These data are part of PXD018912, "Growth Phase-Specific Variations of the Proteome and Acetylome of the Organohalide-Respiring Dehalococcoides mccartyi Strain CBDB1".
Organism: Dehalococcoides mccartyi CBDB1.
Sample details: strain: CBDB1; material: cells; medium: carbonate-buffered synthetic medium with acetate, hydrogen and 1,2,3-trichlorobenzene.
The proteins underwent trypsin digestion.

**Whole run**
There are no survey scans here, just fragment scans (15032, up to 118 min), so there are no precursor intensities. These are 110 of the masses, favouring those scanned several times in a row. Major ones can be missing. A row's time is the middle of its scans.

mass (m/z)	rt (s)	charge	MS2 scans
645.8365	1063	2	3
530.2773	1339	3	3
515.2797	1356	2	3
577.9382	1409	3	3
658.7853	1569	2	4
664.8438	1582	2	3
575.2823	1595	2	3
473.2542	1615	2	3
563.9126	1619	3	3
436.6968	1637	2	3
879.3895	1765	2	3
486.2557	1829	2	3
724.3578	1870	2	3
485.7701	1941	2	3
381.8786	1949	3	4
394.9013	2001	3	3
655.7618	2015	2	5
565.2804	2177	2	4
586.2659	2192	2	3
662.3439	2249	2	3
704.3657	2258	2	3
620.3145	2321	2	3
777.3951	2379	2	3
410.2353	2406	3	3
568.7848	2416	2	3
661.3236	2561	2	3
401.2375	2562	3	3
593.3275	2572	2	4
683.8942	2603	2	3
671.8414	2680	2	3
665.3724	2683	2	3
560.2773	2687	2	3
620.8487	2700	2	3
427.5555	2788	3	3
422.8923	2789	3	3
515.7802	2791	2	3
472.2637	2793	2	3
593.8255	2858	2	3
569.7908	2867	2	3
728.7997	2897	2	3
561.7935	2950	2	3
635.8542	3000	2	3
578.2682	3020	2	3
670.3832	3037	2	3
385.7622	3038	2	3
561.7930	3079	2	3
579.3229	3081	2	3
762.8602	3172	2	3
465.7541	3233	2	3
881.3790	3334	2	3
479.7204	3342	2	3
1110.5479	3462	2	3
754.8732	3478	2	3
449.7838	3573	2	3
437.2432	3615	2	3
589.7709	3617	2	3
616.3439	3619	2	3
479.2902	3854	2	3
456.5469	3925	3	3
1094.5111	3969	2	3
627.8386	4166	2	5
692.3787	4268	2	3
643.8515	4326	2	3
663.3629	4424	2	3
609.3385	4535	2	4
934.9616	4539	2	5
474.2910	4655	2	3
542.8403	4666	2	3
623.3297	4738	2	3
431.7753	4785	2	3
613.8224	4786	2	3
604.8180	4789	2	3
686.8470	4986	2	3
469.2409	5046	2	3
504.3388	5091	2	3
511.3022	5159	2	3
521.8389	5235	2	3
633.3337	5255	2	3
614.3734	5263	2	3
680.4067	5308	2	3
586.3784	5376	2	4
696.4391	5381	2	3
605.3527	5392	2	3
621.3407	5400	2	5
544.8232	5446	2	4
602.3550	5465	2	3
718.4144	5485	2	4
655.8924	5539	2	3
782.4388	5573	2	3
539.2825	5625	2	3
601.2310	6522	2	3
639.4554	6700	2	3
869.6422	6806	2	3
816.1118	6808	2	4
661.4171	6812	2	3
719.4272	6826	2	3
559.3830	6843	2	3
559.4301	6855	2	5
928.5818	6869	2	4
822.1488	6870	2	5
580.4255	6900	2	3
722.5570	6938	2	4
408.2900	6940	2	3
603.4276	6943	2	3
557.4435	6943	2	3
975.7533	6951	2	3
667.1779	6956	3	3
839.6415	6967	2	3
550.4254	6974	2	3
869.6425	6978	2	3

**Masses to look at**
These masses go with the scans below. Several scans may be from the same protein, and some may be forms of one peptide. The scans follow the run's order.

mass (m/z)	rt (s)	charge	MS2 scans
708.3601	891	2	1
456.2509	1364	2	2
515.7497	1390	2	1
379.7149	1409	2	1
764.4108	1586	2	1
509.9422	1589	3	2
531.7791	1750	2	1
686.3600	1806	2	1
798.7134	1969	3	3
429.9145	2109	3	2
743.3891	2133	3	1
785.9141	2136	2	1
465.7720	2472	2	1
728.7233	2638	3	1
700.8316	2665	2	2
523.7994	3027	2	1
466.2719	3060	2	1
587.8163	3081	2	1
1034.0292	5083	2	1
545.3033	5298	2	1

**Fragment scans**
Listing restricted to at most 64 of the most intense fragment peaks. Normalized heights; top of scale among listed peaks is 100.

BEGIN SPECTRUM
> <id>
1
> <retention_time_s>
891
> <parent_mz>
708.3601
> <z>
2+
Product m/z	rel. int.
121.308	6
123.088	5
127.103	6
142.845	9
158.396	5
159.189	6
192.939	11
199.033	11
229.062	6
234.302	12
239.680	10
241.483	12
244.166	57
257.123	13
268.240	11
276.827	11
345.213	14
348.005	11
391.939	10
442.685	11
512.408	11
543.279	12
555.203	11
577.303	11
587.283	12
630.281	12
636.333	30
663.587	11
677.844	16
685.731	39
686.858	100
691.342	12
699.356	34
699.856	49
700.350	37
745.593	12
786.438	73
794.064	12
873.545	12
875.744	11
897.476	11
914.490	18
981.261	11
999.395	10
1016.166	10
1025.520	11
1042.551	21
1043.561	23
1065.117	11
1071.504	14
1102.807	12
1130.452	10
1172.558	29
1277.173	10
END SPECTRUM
Fragment matches: 244.166 = y2 +PK; 345.213 = y3 +T; 786.438 = y7; 914.490 = y8 +Q; 1042.551 = y9 +Q; 636.333 = y11^2 +TQ; 630.281 = b5; 1071.504 = b9; 1172.558 = b10 +T; 897.476 = y8-NH3; 1025.520 = y9-NH3; 577.303 = y10-NH3^2; 699.356 = precursor-H2O^2; 699.856 = precursor-NH3^2; 257.123 = internal QQ; 543.279 = internal PSKET; 1043.561 = y9 M+1
Putative peptide: (carb)-TTQQQPSKETPK [0.80]
Protein: Uncharacterized protein (cbdbA1132, A0A916KMT0), if the peptide is right

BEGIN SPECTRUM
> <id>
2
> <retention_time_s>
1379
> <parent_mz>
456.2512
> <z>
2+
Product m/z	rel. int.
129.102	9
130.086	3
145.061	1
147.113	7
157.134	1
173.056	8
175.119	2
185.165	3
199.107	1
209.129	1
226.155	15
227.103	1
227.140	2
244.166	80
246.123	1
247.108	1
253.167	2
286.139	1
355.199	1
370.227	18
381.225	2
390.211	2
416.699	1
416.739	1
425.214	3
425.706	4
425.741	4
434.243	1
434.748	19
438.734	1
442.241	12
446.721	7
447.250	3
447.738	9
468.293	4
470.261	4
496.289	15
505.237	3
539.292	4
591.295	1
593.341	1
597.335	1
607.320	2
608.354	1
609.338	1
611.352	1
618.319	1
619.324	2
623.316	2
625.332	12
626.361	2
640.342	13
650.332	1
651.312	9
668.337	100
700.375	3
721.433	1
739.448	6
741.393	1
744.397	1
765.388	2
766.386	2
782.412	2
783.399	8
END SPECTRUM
Fragment matches: 175.119 = y1 +R; 597.335 = y5; 783.399 = y7 +GE; 765.388 = y7-H2O; 766.386 = y7-NH3; 447.250 = precursor-H2O^2; 447.738 = precursor-NH3^2
Putative peptide: KGELPPDR [0.35]
Protein: Thymidylate kinase (tmk, Q3ZXD8), if the peptide is right

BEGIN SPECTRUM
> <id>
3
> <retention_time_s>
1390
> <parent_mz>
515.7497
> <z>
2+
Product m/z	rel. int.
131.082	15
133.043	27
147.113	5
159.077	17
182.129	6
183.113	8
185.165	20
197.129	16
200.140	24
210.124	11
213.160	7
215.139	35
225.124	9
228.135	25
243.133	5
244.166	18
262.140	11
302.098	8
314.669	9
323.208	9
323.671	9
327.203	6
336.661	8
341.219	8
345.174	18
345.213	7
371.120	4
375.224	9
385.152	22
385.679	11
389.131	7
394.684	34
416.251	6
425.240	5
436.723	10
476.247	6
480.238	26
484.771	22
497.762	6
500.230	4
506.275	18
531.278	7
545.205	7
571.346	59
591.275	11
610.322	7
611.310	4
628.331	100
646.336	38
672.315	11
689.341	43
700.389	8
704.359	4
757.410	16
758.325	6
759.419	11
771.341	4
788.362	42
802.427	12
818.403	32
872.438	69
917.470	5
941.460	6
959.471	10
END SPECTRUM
Fragment matches: 147.113 = y1 +K; 244.166 = y2 +P; 345.213 = y3 +T; 416.251 = y4 +A; 531.278 = y5 +D; 628.331 = y6 +P; 314.669 = y6^2; 788.362 = y7 +C(cam); 394.684 = y7^2; 243.133 = b2 +EI; 327.203 = y3-H2O; 610.322 = y6-H2O; 611.310 = y6-NH3; 771.341 = y7-NH3; 385.679 = y7-H2O^2; 225.124 = b2-H2O; 385.152 = b3-H2O; 215.139 = a2; 133.043 = imm. C(cam)
Putative peptide: EIC(cam)PDATPK [0.99]
Protein: Gamma-glutamylcyclotransferase AIG2-like domain-containing protein (cbdbA1418, A0A916KN37)
Likely also present: IVNIDSQNK [z=2] - 213.160 = b2; 476.247 = y4; 591.275 = y5; 704.359 = y6; 818.403 = y7; 917.470 = y8

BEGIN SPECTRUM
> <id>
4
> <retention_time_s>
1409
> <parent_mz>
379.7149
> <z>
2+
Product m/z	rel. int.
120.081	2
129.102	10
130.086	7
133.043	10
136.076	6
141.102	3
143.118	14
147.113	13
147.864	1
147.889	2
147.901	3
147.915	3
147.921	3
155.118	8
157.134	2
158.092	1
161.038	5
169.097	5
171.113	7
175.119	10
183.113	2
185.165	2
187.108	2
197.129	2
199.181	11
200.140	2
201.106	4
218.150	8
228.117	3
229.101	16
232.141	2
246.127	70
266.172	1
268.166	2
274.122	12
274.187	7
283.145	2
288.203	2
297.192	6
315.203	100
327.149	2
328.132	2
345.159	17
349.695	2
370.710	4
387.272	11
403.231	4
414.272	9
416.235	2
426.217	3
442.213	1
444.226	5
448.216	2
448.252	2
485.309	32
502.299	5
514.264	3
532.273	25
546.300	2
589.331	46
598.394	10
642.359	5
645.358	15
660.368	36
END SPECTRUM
Fragment matches: 147.113 = y1 +K; 218.150 = y2 +A; 315.203 = y3 +P; 414.272 = y4 +V; 485.309 = y5 +A; 598.394 = y6 +L; 274.122 = b2 +C(cam)L; 345.159 = b3 +A; 444.226 = b4 +V; 129.102 = y1-H2O; 130.086 = y1-NH3; 200.140 = y2-H2O; 297.192 = y3-H2O; 327.149 = b3-H2O; 426.217 = b4-H2O; 133.043 = a1; 246.127 = a2; 416.235 = a4; 370.710 = precursor-H2O^2; 141.102 = internal PA-CO; 143.118 = internal AV-CO; 169.097 = internal PA; 171.113 = internal AV; 197.129 = internal VP; 268.166 = internal AVP
Putative peptide: C(cam)LAVPAK [0.99]
Protein: Hydrogenase assembly chaperone HypC (hypC, A0A916KN94)

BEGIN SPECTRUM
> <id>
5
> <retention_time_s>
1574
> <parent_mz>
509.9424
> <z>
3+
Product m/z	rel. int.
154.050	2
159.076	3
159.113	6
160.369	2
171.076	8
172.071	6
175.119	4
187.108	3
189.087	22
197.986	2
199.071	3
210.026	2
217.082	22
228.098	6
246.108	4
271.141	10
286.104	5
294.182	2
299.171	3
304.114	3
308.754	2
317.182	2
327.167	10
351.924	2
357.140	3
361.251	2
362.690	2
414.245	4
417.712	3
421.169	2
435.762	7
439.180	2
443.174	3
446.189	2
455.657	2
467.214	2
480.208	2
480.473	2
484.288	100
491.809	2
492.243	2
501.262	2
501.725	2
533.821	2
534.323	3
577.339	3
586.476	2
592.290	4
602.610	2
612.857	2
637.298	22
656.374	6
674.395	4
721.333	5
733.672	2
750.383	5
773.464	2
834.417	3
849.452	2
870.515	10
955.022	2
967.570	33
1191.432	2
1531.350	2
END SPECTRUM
Fragment matches: 175.119 = y1 +R; 674.395 = y6; 773.464 = y7 +V; 870.515 = y8 +P; 435.762 = y8^2; 967.570 = y9 +P; 484.288 = y9^2; 533.821 = y10^2 +V; 577.339 = y11^2 +S; 612.857 = y12^2 +A; 656.374 = y13^2 +S; 217.082 = b2 +SE; 304.114 = b3 +S; 199.071 = b2-H2O; 286.104 = b3-H2O; 357.140 = b4-H2O; 189.087 = a2; 159.076 = internal SA; 159.113 = internal SV-CO; 187.108 = internal SV; 228.098 = internal SAS-H2O; 246.108 = internal SAS; 294.182 = internal VPP; 299.171 = internal VAQ
Putative peptide: SESASVPPVAQTAKR [0.99]
Protein: Uncharacterized protein (cbdbA1132, A0A916KMT0)

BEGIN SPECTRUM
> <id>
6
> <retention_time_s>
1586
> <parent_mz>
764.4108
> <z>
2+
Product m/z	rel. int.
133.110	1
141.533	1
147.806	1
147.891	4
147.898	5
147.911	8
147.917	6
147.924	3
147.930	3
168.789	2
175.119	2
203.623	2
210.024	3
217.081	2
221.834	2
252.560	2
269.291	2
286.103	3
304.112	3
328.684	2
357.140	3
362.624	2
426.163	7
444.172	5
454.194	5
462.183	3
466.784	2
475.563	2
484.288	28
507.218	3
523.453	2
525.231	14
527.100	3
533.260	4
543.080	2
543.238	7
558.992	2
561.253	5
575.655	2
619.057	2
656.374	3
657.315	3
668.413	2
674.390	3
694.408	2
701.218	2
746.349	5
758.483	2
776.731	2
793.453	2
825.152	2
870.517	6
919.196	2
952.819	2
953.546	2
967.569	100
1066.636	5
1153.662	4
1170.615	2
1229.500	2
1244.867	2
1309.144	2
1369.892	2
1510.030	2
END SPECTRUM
The same neutral mass as scan 5, at another charge and at about the same time. Shared peaks include scan 5's b2, b3, y1, y6, y8, y9, y9^2 and y13^2.
Fragment matches: 175.119 = y1 +R; 674.390 = y6; 870.517 = y8 +PV; 967.569 = y9 +P; 484.288 = y9^2; 1066.636 = y10 +V; 1153.662 = y11 +S; 656.374 = y13^2 +SA; 217.081 = b2 +SE; 304.112 = b3 +S; 462.183 = b5 +AS; 561.253 = b6 +V; 286.103 = b3-H2O; 357.140 = b4-H2O; 444.172 = b5-H2O; 543.238 = b6-H2O; 533.260 = a6
Putative peptide: SESASVPPVAQTAKR [0.99]
Protein: Uncharacterized protein (cbdbA1132, A0A916KMT0)

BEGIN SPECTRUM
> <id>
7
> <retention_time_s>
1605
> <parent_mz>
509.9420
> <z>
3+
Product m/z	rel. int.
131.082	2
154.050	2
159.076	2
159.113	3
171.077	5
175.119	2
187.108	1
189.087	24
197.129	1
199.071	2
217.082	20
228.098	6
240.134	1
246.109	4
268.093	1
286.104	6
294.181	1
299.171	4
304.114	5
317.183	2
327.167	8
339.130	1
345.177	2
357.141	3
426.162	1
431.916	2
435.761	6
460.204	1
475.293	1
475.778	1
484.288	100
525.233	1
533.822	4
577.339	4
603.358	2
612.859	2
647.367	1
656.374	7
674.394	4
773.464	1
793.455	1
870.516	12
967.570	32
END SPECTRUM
The same precursor as scan 5. Recurring here: that scan's y8, y8^2, y9, y9^2, y10^2, y11^2, y12^2 and y13^2.
Fragment matches: 175.119 = y1 +R; 603.358 = y5; 674.394 = y6 +A; 773.464 = y7 +V; 870.516 = y8 +P; 435.761 = y8^2; 967.570 = y9 +P; 484.288 = y9^2; 533.822 = y10^2 +V; 577.339 = y11^2 +S; 612.859 = y12^2 +A; 656.374 = y13^2 +S; 217.082 = b2 +SE; 304.114 = b3 +S; 475.778 = y9-NH3^2; 647.367 = y13-H2O^2; 199.071 = b2-H2O; 286.104 = b3-H2O; 357.141 = b4-H2O; 189.087 = a2; 131.082 = internal SA-CO; 159.076 = internal SA; 159.113 = internal SV-CO; 187.108 = internal SV; 197.129 = internal VP; 228.098 = internal SAS-H2O; 246.109 = internal SAS; 294.181 = internal VPP; 299.171 = internal VAQ; 345.177 = internal SASV
Putative peptide: SESASVPPVAQTAKR [0.99]
Protein: Uncharacterized protein (cbdbA1132, A0A916KMT0)

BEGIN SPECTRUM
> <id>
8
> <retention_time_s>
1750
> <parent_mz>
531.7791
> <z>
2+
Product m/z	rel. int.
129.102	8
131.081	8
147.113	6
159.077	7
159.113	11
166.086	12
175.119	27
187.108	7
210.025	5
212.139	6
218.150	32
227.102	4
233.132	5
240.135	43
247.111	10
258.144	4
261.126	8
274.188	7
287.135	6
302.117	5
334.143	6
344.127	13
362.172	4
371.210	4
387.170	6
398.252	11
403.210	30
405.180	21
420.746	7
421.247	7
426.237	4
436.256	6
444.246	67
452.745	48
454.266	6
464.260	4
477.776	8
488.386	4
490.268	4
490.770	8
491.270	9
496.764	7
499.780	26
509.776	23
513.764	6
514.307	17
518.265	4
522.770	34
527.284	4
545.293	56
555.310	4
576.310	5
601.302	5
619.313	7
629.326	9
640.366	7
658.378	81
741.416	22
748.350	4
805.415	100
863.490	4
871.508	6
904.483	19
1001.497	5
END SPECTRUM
Fragment matches: 147.113 = y1 +K; 218.150 = y2 +A; 444.246 = y4 +PE; 545.293 = y5 +T; 658.378 = y6 +L; 805.415 = y7 +M(ox); 403.210 = y7^2; 904.483 = y8 +V; 452.745 = y8^2; 159.077 = b2 +AS; 258.144 = b3 +V; 405.180 = b4 +M(ox); 518.265 = b5 +L; 619.313 = b6 +T; 129.102 = y1-H2O; 426.237 = y4-H2O; 527.284 = y5-H2O; 640.366 = y6-H2O; 741.416 = y7-CH4SO; 371.210 = y7-CH4SO^2; 420.746 = y8-CH4SO^2; 240.135 = b3-H2O; 387.170 = b4-H2O; 454.266 = b5-CH4SO; 601.302 = b6-H2O; 131.081 = a2; 490.268 = a5; 499.780 = precursor-CH4SO^2; 522.770 = precursor-H2O^2; 159.113 = internal SV-CO; 187.108 = internal SV; 227.102 = internal PE; 233.132 = internal M(ox)L-CO; 247.111 = internal VM(ox); 261.126 = internal M(ox)L; 334.143 = internal SVM(ox); 362.172 = internal M(ox)LT
Putative peptide: ASVM(ox)LTPEAK [0.99]
Protein: Hydrogenase assembly chaperone HypC (hypC, A0A916KN94)

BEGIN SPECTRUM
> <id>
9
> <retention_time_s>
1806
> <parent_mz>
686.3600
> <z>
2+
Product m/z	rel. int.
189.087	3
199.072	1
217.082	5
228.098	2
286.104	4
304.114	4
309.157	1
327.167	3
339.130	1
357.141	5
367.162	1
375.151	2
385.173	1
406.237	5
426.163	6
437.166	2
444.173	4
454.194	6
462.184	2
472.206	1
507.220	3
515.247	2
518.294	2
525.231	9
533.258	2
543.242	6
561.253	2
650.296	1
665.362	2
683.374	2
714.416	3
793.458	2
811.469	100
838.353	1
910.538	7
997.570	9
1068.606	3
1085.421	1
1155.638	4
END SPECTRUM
Compared with scan 7, the neutral mass is about 156.10 Da lighter. The peaks in common include scan 7's b2 and b3. Shifted by that mass, divided by the ion's charge: scan 7's y6 to 518.294 (y5 here), y8 to 714.416 (y7 here), y9 to 811.469 (y8 here), y9^2 to 406.237 (y8^2 here).
Fragment matches: 518.294 = y5; 714.416 = y7 +PV; 811.469 = y8 +P; 406.237 = y8^2; 910.538 = y9 +V; 997.570 = y10 +S; 1068.606 = y11 +A; 1155.638 = y12 +S; 217.082 = b2 +SE; 304.114 = b3 +S; 375.151 = b4 +A; 462.184 = b5 +S; 561.253 = b6 +V; 793.458 = y8-H2O; 199.072 = b2-H2O; 286.104 = b3-H2O; 357.141 = b4-H2O; 444.173 = b5-H2O; 543.242 = b6-H2O; 189.087 = a2; 533.258 = a6
Putative peptide: SESASVPPVAQTAK [0.99]
Protein: Uncharacterized protein (cbdbA1132, A0A916KMT0)

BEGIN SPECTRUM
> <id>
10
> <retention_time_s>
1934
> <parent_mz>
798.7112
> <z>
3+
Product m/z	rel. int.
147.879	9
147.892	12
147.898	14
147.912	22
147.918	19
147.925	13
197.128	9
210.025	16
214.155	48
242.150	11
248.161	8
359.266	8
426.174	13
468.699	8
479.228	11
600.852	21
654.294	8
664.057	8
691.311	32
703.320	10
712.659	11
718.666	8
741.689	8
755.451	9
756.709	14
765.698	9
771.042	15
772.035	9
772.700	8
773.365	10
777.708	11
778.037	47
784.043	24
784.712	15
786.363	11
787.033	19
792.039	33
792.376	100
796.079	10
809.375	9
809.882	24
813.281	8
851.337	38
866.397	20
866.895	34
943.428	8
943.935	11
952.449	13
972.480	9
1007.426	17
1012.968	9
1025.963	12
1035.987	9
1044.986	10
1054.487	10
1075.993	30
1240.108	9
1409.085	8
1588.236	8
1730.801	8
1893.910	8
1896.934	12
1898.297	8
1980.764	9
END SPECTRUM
Fragment matches: no ion series assigned
Putative peptide: no reliable match

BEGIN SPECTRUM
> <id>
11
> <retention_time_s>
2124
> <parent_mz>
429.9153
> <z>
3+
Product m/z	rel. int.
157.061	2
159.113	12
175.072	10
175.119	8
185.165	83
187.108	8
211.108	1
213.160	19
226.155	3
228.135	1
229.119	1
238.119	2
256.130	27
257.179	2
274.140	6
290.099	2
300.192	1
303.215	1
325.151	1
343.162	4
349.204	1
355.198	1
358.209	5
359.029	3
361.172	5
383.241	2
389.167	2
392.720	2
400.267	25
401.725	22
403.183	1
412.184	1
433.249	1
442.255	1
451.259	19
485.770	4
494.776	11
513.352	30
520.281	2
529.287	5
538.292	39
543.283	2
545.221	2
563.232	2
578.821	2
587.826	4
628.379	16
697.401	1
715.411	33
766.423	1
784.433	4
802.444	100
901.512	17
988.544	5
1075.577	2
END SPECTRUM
Fragment matches: no ion series assigned
Putative peptide: none found

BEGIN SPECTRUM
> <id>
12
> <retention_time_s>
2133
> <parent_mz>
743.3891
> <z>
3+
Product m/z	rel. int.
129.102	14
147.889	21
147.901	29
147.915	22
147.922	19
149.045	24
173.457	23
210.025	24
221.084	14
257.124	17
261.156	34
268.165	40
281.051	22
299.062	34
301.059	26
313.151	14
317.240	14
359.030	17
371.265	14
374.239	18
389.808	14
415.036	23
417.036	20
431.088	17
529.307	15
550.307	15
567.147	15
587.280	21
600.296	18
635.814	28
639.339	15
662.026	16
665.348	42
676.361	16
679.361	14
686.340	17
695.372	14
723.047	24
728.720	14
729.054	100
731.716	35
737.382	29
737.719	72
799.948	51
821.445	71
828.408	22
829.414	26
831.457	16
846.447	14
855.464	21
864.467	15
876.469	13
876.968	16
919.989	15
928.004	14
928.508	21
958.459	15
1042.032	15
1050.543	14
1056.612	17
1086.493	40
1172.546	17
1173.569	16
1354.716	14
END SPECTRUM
Fragment matches: 261.156 = y2 +NK; 374.239 = y3 +I; 831.457 = y8; 1056.612 = y10 +PK; 821.445 = y15^2; 587.280 = b5; 1172.546 = b10; 129.102 = y1-H2O; 876.469 = y16-H2O^2; 876.968 = y16-NH3^2; 313.151 = b3-H2O; 737.382 = precursor-H2O^3; 737.719 = precursor-NH3^3
Putative peptide: TTQQQPSK(carb)ETPKAEASVINK [0.25]; alternatively TTQQQPSKETPK(carb)AEASVINK [0.10]
The fragments leave the site open.
Protein: Uncharacterized protein (cbdbA1132, A0A916KMT0), if the peptide is right

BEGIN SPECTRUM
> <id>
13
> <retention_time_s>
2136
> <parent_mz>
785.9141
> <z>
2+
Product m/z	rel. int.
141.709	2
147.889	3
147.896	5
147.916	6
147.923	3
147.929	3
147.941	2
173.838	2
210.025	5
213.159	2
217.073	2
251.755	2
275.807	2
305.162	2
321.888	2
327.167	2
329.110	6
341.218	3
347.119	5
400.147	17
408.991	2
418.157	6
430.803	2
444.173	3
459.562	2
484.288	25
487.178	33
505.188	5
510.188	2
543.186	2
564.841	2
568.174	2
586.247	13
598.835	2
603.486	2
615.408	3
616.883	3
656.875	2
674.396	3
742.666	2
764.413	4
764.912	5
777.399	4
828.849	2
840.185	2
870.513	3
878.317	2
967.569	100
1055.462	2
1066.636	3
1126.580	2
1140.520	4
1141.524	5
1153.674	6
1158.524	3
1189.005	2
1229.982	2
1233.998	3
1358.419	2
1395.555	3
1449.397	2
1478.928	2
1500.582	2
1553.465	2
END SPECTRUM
Fragment matches: 674.396 = y6; 870.513 = y8 +PV; 967.569 = y9 +P; 484.288 = y9^2; 1066.636 = y10 +V; 1153.674 = y11 +S; 347.119 = b3 +(carb)-SES; 418.157 = b4 +A; 505.188 = b5 +S; 329.110 = b3-H2O; 400.147 = b4-H2O; 487.178 = b5-H2O; 586.247 = b6-H2O; 777.399 = precursor-NH3^2
Putative peptide: (carb)-SESASVPPVAQTAKR [0.40]
Protein: Uncharacterized protein (cbdbA1132, A0A916KMT0), if the peptide is right

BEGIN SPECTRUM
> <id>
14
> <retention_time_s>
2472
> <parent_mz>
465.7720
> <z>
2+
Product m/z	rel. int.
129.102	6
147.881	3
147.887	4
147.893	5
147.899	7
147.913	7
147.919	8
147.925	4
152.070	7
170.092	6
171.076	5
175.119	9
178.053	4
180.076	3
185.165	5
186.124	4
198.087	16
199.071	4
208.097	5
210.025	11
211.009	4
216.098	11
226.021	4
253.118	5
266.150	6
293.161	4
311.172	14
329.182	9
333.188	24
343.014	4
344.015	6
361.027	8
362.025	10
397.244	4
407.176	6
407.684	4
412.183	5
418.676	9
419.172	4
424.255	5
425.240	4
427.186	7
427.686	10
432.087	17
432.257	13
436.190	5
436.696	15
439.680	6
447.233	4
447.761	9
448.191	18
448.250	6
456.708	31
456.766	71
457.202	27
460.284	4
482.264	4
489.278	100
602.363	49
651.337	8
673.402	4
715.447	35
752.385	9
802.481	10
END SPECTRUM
Fragment matches: 175.119 = y1 +R; 333.188 = y3 +SA; 432.257 = y4 +V; 489.278 = y5 +G; 602.363 = y6 +L; 715.447 = y7 +L; 802.481 = y8 +S; 216.098 = b2 +QS; 329.182 = b3 +L; 198.087 = b2-H2O; 199.071 = b2-NH3; 311.172 = b3-H2O; 424.255 = b4-H2O; 425.240 = b4-NH3; 482.264 = b5-NH3; 456.766 = precursor-H2O^2
Putative peptide: QSLLGVSAR [0.99]
Protein: Probable competence-damage inducible protein CinA (cbdbA1229, A0A916KMX0)

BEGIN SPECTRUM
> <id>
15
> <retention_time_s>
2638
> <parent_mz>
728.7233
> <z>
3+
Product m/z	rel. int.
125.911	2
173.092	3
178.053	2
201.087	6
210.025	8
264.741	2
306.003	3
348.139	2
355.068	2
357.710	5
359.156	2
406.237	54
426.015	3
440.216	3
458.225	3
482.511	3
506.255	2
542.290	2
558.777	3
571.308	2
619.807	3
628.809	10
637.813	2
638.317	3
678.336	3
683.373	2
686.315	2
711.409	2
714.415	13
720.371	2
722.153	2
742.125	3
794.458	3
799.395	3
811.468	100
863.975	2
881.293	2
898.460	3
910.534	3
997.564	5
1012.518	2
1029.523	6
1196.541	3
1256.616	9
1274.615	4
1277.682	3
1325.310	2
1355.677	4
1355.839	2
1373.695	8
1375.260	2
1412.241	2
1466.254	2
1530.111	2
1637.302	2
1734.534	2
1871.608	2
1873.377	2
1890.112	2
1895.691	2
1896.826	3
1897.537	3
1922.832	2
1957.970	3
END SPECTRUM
Against scan 9, the neutral mass is about 812.44 Da heavier. The peaks in common include scan 9's y7, y8, y8^2, y9 and y10. Moved by the same mass: that scan's b2 to 1029.523 (b10 here), b5 to 1274.615 (b13 here), b6 to 1373.695 (b14 here).
Fragment matches: 714.415 = y7; 357.710 = y7^2; 811.468 = y8 +P; 406.237 = y8^2; 910.534 = y9 +V; 997.564 = y10 +S; 863.975 = y17^2; 201.087 = b2 +AE; 359.156 = b4 +AS; 458.225 = b5 +V; 571.308 = b6 +I; 1029.523 = b10; 558.777 = b11^2 +S; 1274.615 = b13 +AS; 637.813 = b13^2; 1373.695 = b14 +V; 440.216 = b5-H2O; 506.255 = b10-H2O^2; 1256.616 = b13-H2O; 628.809 = b13-H2O^2; 1355.677 = b14-H2O; 678.336 = b14-H2O^2; 173.092 = a2; 638.317 = b13^2 M+1
Putative peptide: AEASVINKSESASVPPVAQTAK [0.90]
Protein: Uncharacterized protein (cbdbA1132, A0A916KMT0)

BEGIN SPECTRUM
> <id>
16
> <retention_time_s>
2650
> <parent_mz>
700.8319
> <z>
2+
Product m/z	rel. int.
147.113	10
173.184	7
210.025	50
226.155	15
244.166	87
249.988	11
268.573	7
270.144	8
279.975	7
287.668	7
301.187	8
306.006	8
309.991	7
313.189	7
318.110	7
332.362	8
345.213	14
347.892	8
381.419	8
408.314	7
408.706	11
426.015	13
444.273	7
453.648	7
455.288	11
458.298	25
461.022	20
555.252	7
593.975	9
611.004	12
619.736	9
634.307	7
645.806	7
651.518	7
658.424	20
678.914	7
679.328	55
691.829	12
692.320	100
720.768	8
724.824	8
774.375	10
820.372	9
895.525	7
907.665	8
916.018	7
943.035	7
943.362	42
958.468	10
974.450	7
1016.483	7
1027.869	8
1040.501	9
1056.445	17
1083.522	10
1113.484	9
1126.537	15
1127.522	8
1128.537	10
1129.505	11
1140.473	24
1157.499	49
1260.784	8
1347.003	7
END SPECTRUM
Fragment matches: no ion series assigned
Putative peptide: unassigned

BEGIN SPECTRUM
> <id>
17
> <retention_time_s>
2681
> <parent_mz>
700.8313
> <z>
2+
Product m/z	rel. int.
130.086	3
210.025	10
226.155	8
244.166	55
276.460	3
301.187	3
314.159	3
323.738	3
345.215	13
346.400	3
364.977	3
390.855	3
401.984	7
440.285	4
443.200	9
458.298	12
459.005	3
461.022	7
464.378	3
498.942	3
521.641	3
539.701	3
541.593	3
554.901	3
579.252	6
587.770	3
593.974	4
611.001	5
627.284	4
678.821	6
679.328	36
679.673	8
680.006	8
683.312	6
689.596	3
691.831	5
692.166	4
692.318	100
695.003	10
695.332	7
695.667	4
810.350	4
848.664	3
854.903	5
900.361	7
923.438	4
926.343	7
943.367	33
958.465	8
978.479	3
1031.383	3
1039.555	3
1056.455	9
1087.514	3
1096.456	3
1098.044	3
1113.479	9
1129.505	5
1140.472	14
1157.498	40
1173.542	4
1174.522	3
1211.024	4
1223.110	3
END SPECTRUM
Fragment matches: no ion series assigned
Putative peptide: no peptide assigned

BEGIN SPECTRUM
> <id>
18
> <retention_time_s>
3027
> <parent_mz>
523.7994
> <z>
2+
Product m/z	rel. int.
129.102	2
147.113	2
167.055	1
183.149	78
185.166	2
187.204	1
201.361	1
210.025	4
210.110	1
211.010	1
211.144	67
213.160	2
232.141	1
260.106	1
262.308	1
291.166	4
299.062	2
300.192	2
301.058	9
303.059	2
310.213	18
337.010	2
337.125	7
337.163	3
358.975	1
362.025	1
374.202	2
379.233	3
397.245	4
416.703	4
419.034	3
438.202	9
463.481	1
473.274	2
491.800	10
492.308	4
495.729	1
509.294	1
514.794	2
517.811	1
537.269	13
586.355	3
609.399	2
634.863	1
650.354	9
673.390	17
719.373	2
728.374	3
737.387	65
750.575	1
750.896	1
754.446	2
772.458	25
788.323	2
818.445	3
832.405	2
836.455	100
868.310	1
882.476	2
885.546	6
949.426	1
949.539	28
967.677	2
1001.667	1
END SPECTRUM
Fragment matches: 147.113 = y1 +K; 291.166 = y3 +GS; 438.202 = y4 +M(ox); 537.269 = y5 +V; 650.354 = y6 +I; 737.387 = y7 +S; 836.455 = y8 +V; 949.539 = y9 +L; 211.144 = b2 +PL; 310.213 = b3 +V; 397.245 = b4 +S; 609.399 = b6 +IV; 129.102 = y1-H2O; 374.202 = y4-CH4SO; 473.274 = y5-CH4SO; 586.355 = y6-CH4SO; 673.390 = y7-CH4SO; 719.373 = y7-H2O; 772.458 = y8-CH4SO; 818.445 = y8-H2O; 885.546 = y9-CH4SO; 379.233 = b4-H2O; 882.476 = b9-H2O; 183.149 = a2; 491.800 = precursor-CH4SO^2; 514.794 = precursor-H2O^2; 185.166 = internal LV-CO; 213.160 = internal LV; 300.192 = internal LVS
Putative peptide: PLVSIVM(ox)GSK [0.99]
Protein: N5-carboxyaminoimidazole ribonucleotide mutase (purE, A0A916NYL7)

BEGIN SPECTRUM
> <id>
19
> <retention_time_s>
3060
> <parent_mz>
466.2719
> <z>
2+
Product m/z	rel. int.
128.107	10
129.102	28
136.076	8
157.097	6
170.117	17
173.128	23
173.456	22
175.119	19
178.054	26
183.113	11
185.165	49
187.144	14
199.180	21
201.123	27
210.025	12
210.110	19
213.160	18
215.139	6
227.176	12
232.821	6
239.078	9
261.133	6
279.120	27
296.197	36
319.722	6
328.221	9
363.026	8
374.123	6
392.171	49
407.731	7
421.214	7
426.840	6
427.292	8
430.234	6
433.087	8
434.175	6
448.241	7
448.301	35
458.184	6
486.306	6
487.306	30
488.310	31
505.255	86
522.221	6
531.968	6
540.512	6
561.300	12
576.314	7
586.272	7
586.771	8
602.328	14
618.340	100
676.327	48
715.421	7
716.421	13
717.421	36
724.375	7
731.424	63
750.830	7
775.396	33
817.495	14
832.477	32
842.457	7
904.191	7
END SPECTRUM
Fragment matches: 175.119 = y1 +R; 392.171 = y3 +GC(cam); 505.255 = y4 +L; 618.340 = y5 +L; 731.424 = y6 +I; 832.477 = y7 +T; 201.123 = b2 +VT; 427.292 = b4 +IL; 407.731 = y7-H2O^2; 183.113 = b2-H2O; 296.197 = b3-H2O; 173.128 = a2; 328.221 = internal TIL
Putative peptide: VTILLGC(cam)R [0.99]
Protein: Thymidylate kinase (tmk, Q3ZXD8)

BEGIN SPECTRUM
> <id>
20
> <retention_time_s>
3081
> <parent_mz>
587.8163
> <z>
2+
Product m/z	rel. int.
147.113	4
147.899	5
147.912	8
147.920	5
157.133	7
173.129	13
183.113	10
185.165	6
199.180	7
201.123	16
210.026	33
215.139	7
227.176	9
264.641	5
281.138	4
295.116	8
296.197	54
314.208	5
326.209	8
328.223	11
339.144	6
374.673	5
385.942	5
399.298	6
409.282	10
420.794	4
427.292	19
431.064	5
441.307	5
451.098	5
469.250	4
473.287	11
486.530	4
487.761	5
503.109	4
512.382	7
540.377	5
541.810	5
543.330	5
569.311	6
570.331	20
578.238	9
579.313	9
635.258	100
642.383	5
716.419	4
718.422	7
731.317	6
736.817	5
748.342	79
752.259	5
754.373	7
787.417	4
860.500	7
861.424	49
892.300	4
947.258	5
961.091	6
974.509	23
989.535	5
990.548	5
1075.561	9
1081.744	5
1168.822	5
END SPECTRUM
Relative to scan 19, the neutral mass is about 243.09 Da heavier. The peaks in common include that scan's b2 and b4. Moved by the same mass: scan 19's y3 to 635.258 (y5 here), y4 to 748.342 (y6 here), y5 to 861.424 (y7 here), y6 to 974.509 (y8 here), y7 to 1075.561 (y9 here).
Fragment matches: 578.238 = y4; 635.258 = y5 +G; 748.342 = y6 +L; 374.673 = y6^2; 861.424 = y7 +L; 974.509 = y8 +I; 487.761 = y8^2; 1075.561 = y9 +T; 201.123 = b2 +VT; 314.208 = b3 +I; 427.292 = b4 +L; 540.377 = b5 +L; 731.317 = y6-NH3; 183.113 = b2-H2O; 296.197 = b3-H2O; 409.282 = b4-H2O; 173.129 = a2; 399.298 = a4; 512.382 = a5; 199.180 = internal IL-CO; 215.139 = internal TI; 227.176 = internal IL; 328.223 = internal TIL; 441.307 = internal TILL
Putative peptide: VTILLGC(cam)RNE [0.99]
Protein: Thymidylate kinase (tmk, Q3ZXD8)

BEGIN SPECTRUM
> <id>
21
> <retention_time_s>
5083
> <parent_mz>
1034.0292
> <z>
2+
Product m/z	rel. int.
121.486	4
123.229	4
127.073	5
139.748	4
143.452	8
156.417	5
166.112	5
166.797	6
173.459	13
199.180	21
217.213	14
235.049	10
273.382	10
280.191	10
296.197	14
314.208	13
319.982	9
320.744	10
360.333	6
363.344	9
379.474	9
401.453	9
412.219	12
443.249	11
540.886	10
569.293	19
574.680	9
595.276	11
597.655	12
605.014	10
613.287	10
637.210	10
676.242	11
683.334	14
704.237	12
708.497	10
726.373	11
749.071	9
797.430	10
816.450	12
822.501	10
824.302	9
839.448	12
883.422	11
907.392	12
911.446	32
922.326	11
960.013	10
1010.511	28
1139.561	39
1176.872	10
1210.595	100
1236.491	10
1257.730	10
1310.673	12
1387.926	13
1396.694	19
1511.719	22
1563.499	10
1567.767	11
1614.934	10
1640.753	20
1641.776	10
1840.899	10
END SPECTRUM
Fragment matches: 569.293 = y5; 683.334 = y6 +N; 911.446 = y8 +DL; 1010.511 = y9 +V; 1139.561 = y10 +E; 1210.595 = y11 +A; 1396.694 = y13 +SV; 1511.719 = y14 +D; 1640.753 = y15 +E; 1840.899 = y17 +SL; 314.208 = b3 +IIS; 296.197 = b3-H2O; 839.448 = b8-H2O; 199.180 = a2; 443.249 = internal ISLE
Putative peptide: IISLEDSVAEVDLNGTTYK [0.99]
Protein: Hydrogenase assembly chaperone HypC (hypC, A0A916KN94)

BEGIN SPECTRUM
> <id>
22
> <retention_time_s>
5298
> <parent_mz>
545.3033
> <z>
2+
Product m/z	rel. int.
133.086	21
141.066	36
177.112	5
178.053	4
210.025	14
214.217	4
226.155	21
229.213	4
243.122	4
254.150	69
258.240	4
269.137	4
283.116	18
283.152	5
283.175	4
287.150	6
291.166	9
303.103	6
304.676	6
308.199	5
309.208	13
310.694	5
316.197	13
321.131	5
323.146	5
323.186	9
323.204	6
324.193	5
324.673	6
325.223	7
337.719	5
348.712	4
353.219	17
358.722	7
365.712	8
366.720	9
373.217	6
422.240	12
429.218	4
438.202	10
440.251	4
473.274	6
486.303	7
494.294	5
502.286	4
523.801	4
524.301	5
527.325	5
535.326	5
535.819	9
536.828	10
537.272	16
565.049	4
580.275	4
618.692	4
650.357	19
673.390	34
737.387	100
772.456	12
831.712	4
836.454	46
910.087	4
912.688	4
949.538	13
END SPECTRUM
Against scan 18, the neutral mass is about 43.01 Da heavier. The peaks in common include that scan's y3, y4, y5, y6, y7, y8 and y9. Shifted by that mass: scan 18's b2 to 254.150, b3 to 353.219, b4 to 440.251.
Fragment matches: 291.166 = y3 +GSK; 438.202 = y4 +M(ox); 537.272 = y5 +V; 269.137 = y5^2; 650.357 = y6 +I; 737.387 = y7 +S; 836.454 = y8 +V; 949.538 = y9 +L; 141.066 = b1 +(carb)-P; 254.150 = b2 +L; 353.219 = b3 +V; 440.251 = b4 +S; 473.274 = y5-CH4SO; 673.390 = y7-CH4SO; 772.456 = y8-CH4SO; 422.240 = b4-H2O; 535.326 = b5-H2O; 226.155 = a2; 325.223 = a3
Putative peptide: (carb)-PLVSIVM(ox)GSK [0.80]
Protein: N5-carboxyaminoimidazole ribonucleotide mutase (purE, A0A916NYL7), if the peptide is right

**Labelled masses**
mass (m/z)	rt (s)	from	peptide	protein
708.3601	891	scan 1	(carb)-TTQQQPSKETPK (uncertain)	Uncharacterized protein (A0A916KMT0), if the peptide is right
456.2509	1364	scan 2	KGELPPDR (only a guess)	tmk, if the peptide is right
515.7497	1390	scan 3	EIC(cam)PDATPK	Gamma-glutamylcyclotransferase AIG2-like domain-containing protein (A0A916KN37)
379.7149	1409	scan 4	C(cam)LAVPAK	hypC
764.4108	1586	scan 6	SESASVPPVAQTAKR	Uncharacterized protein (A0A916KMT0)
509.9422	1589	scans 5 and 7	SESASVPPVAQTAKR	Uncharacterized protein (A0A916KMT0)
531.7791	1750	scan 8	ASVM(ox)LTPEAK	hypC
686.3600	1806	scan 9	SESASVPPVAQTAK	Uncharacterized protein (A0A916KMT0)
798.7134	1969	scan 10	unlabelled	-
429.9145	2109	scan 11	unlabelled	-
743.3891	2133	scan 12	TTQQQPSK(carb)ETPKAEASVINK (only a guess)	Uncharacterized protein (A0A916KMT0), if the peptide is right
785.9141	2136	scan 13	(carb)-SESASVPPVAQTAKR (only a guess)	Uncharacterized protein (A0A916KMT0), if the peptide is right
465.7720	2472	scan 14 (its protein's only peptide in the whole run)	QSLLGVSAR	Probable competence-damage inducible protein CinA (A0A916KMX0) (rests on one peptide)
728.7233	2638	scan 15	AEASVINKSESASVPPVAQTAK	Uncharacterized protein (A0A916KMT0)
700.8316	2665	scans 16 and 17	unlabelled	-
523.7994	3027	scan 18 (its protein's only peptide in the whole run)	PLVSIVM(ox)GSK	purE (rests on one peptide)
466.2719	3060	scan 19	VTILLGC(cam)R	tmk
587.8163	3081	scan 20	VTILLGC(cam)RNE	tmk
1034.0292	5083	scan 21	IISLEDSVAEVDLNGTTYK	hypC
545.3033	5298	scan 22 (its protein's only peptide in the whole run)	(carb)-PLVSIVM(ox)GSK (uncertain)	purE, if the peptide is right (rests on one peptide)

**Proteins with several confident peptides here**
- Scans 4, 8 and 21: 3 peptides of Hydrogenase assembly chaperone HypC (hypC, A0A916KN94). These scans cover residues 2-37 of its 71 residues.
- Scans 5, 6, 7, 9 and 15: 3 peptides of Uncharacterized protein (cbdbA1132, A0A916KMT0). These scans cover residues 31-53 of its 88 residues. Scans 1, 12 and 13 may belong here too.
- Scans 19 and 20: 2 peptides of Thymidylate kinase (tmk, Q3ZXD8). These scans cover residues 199-208 of its 208 residues. Scan 2 may belong here too.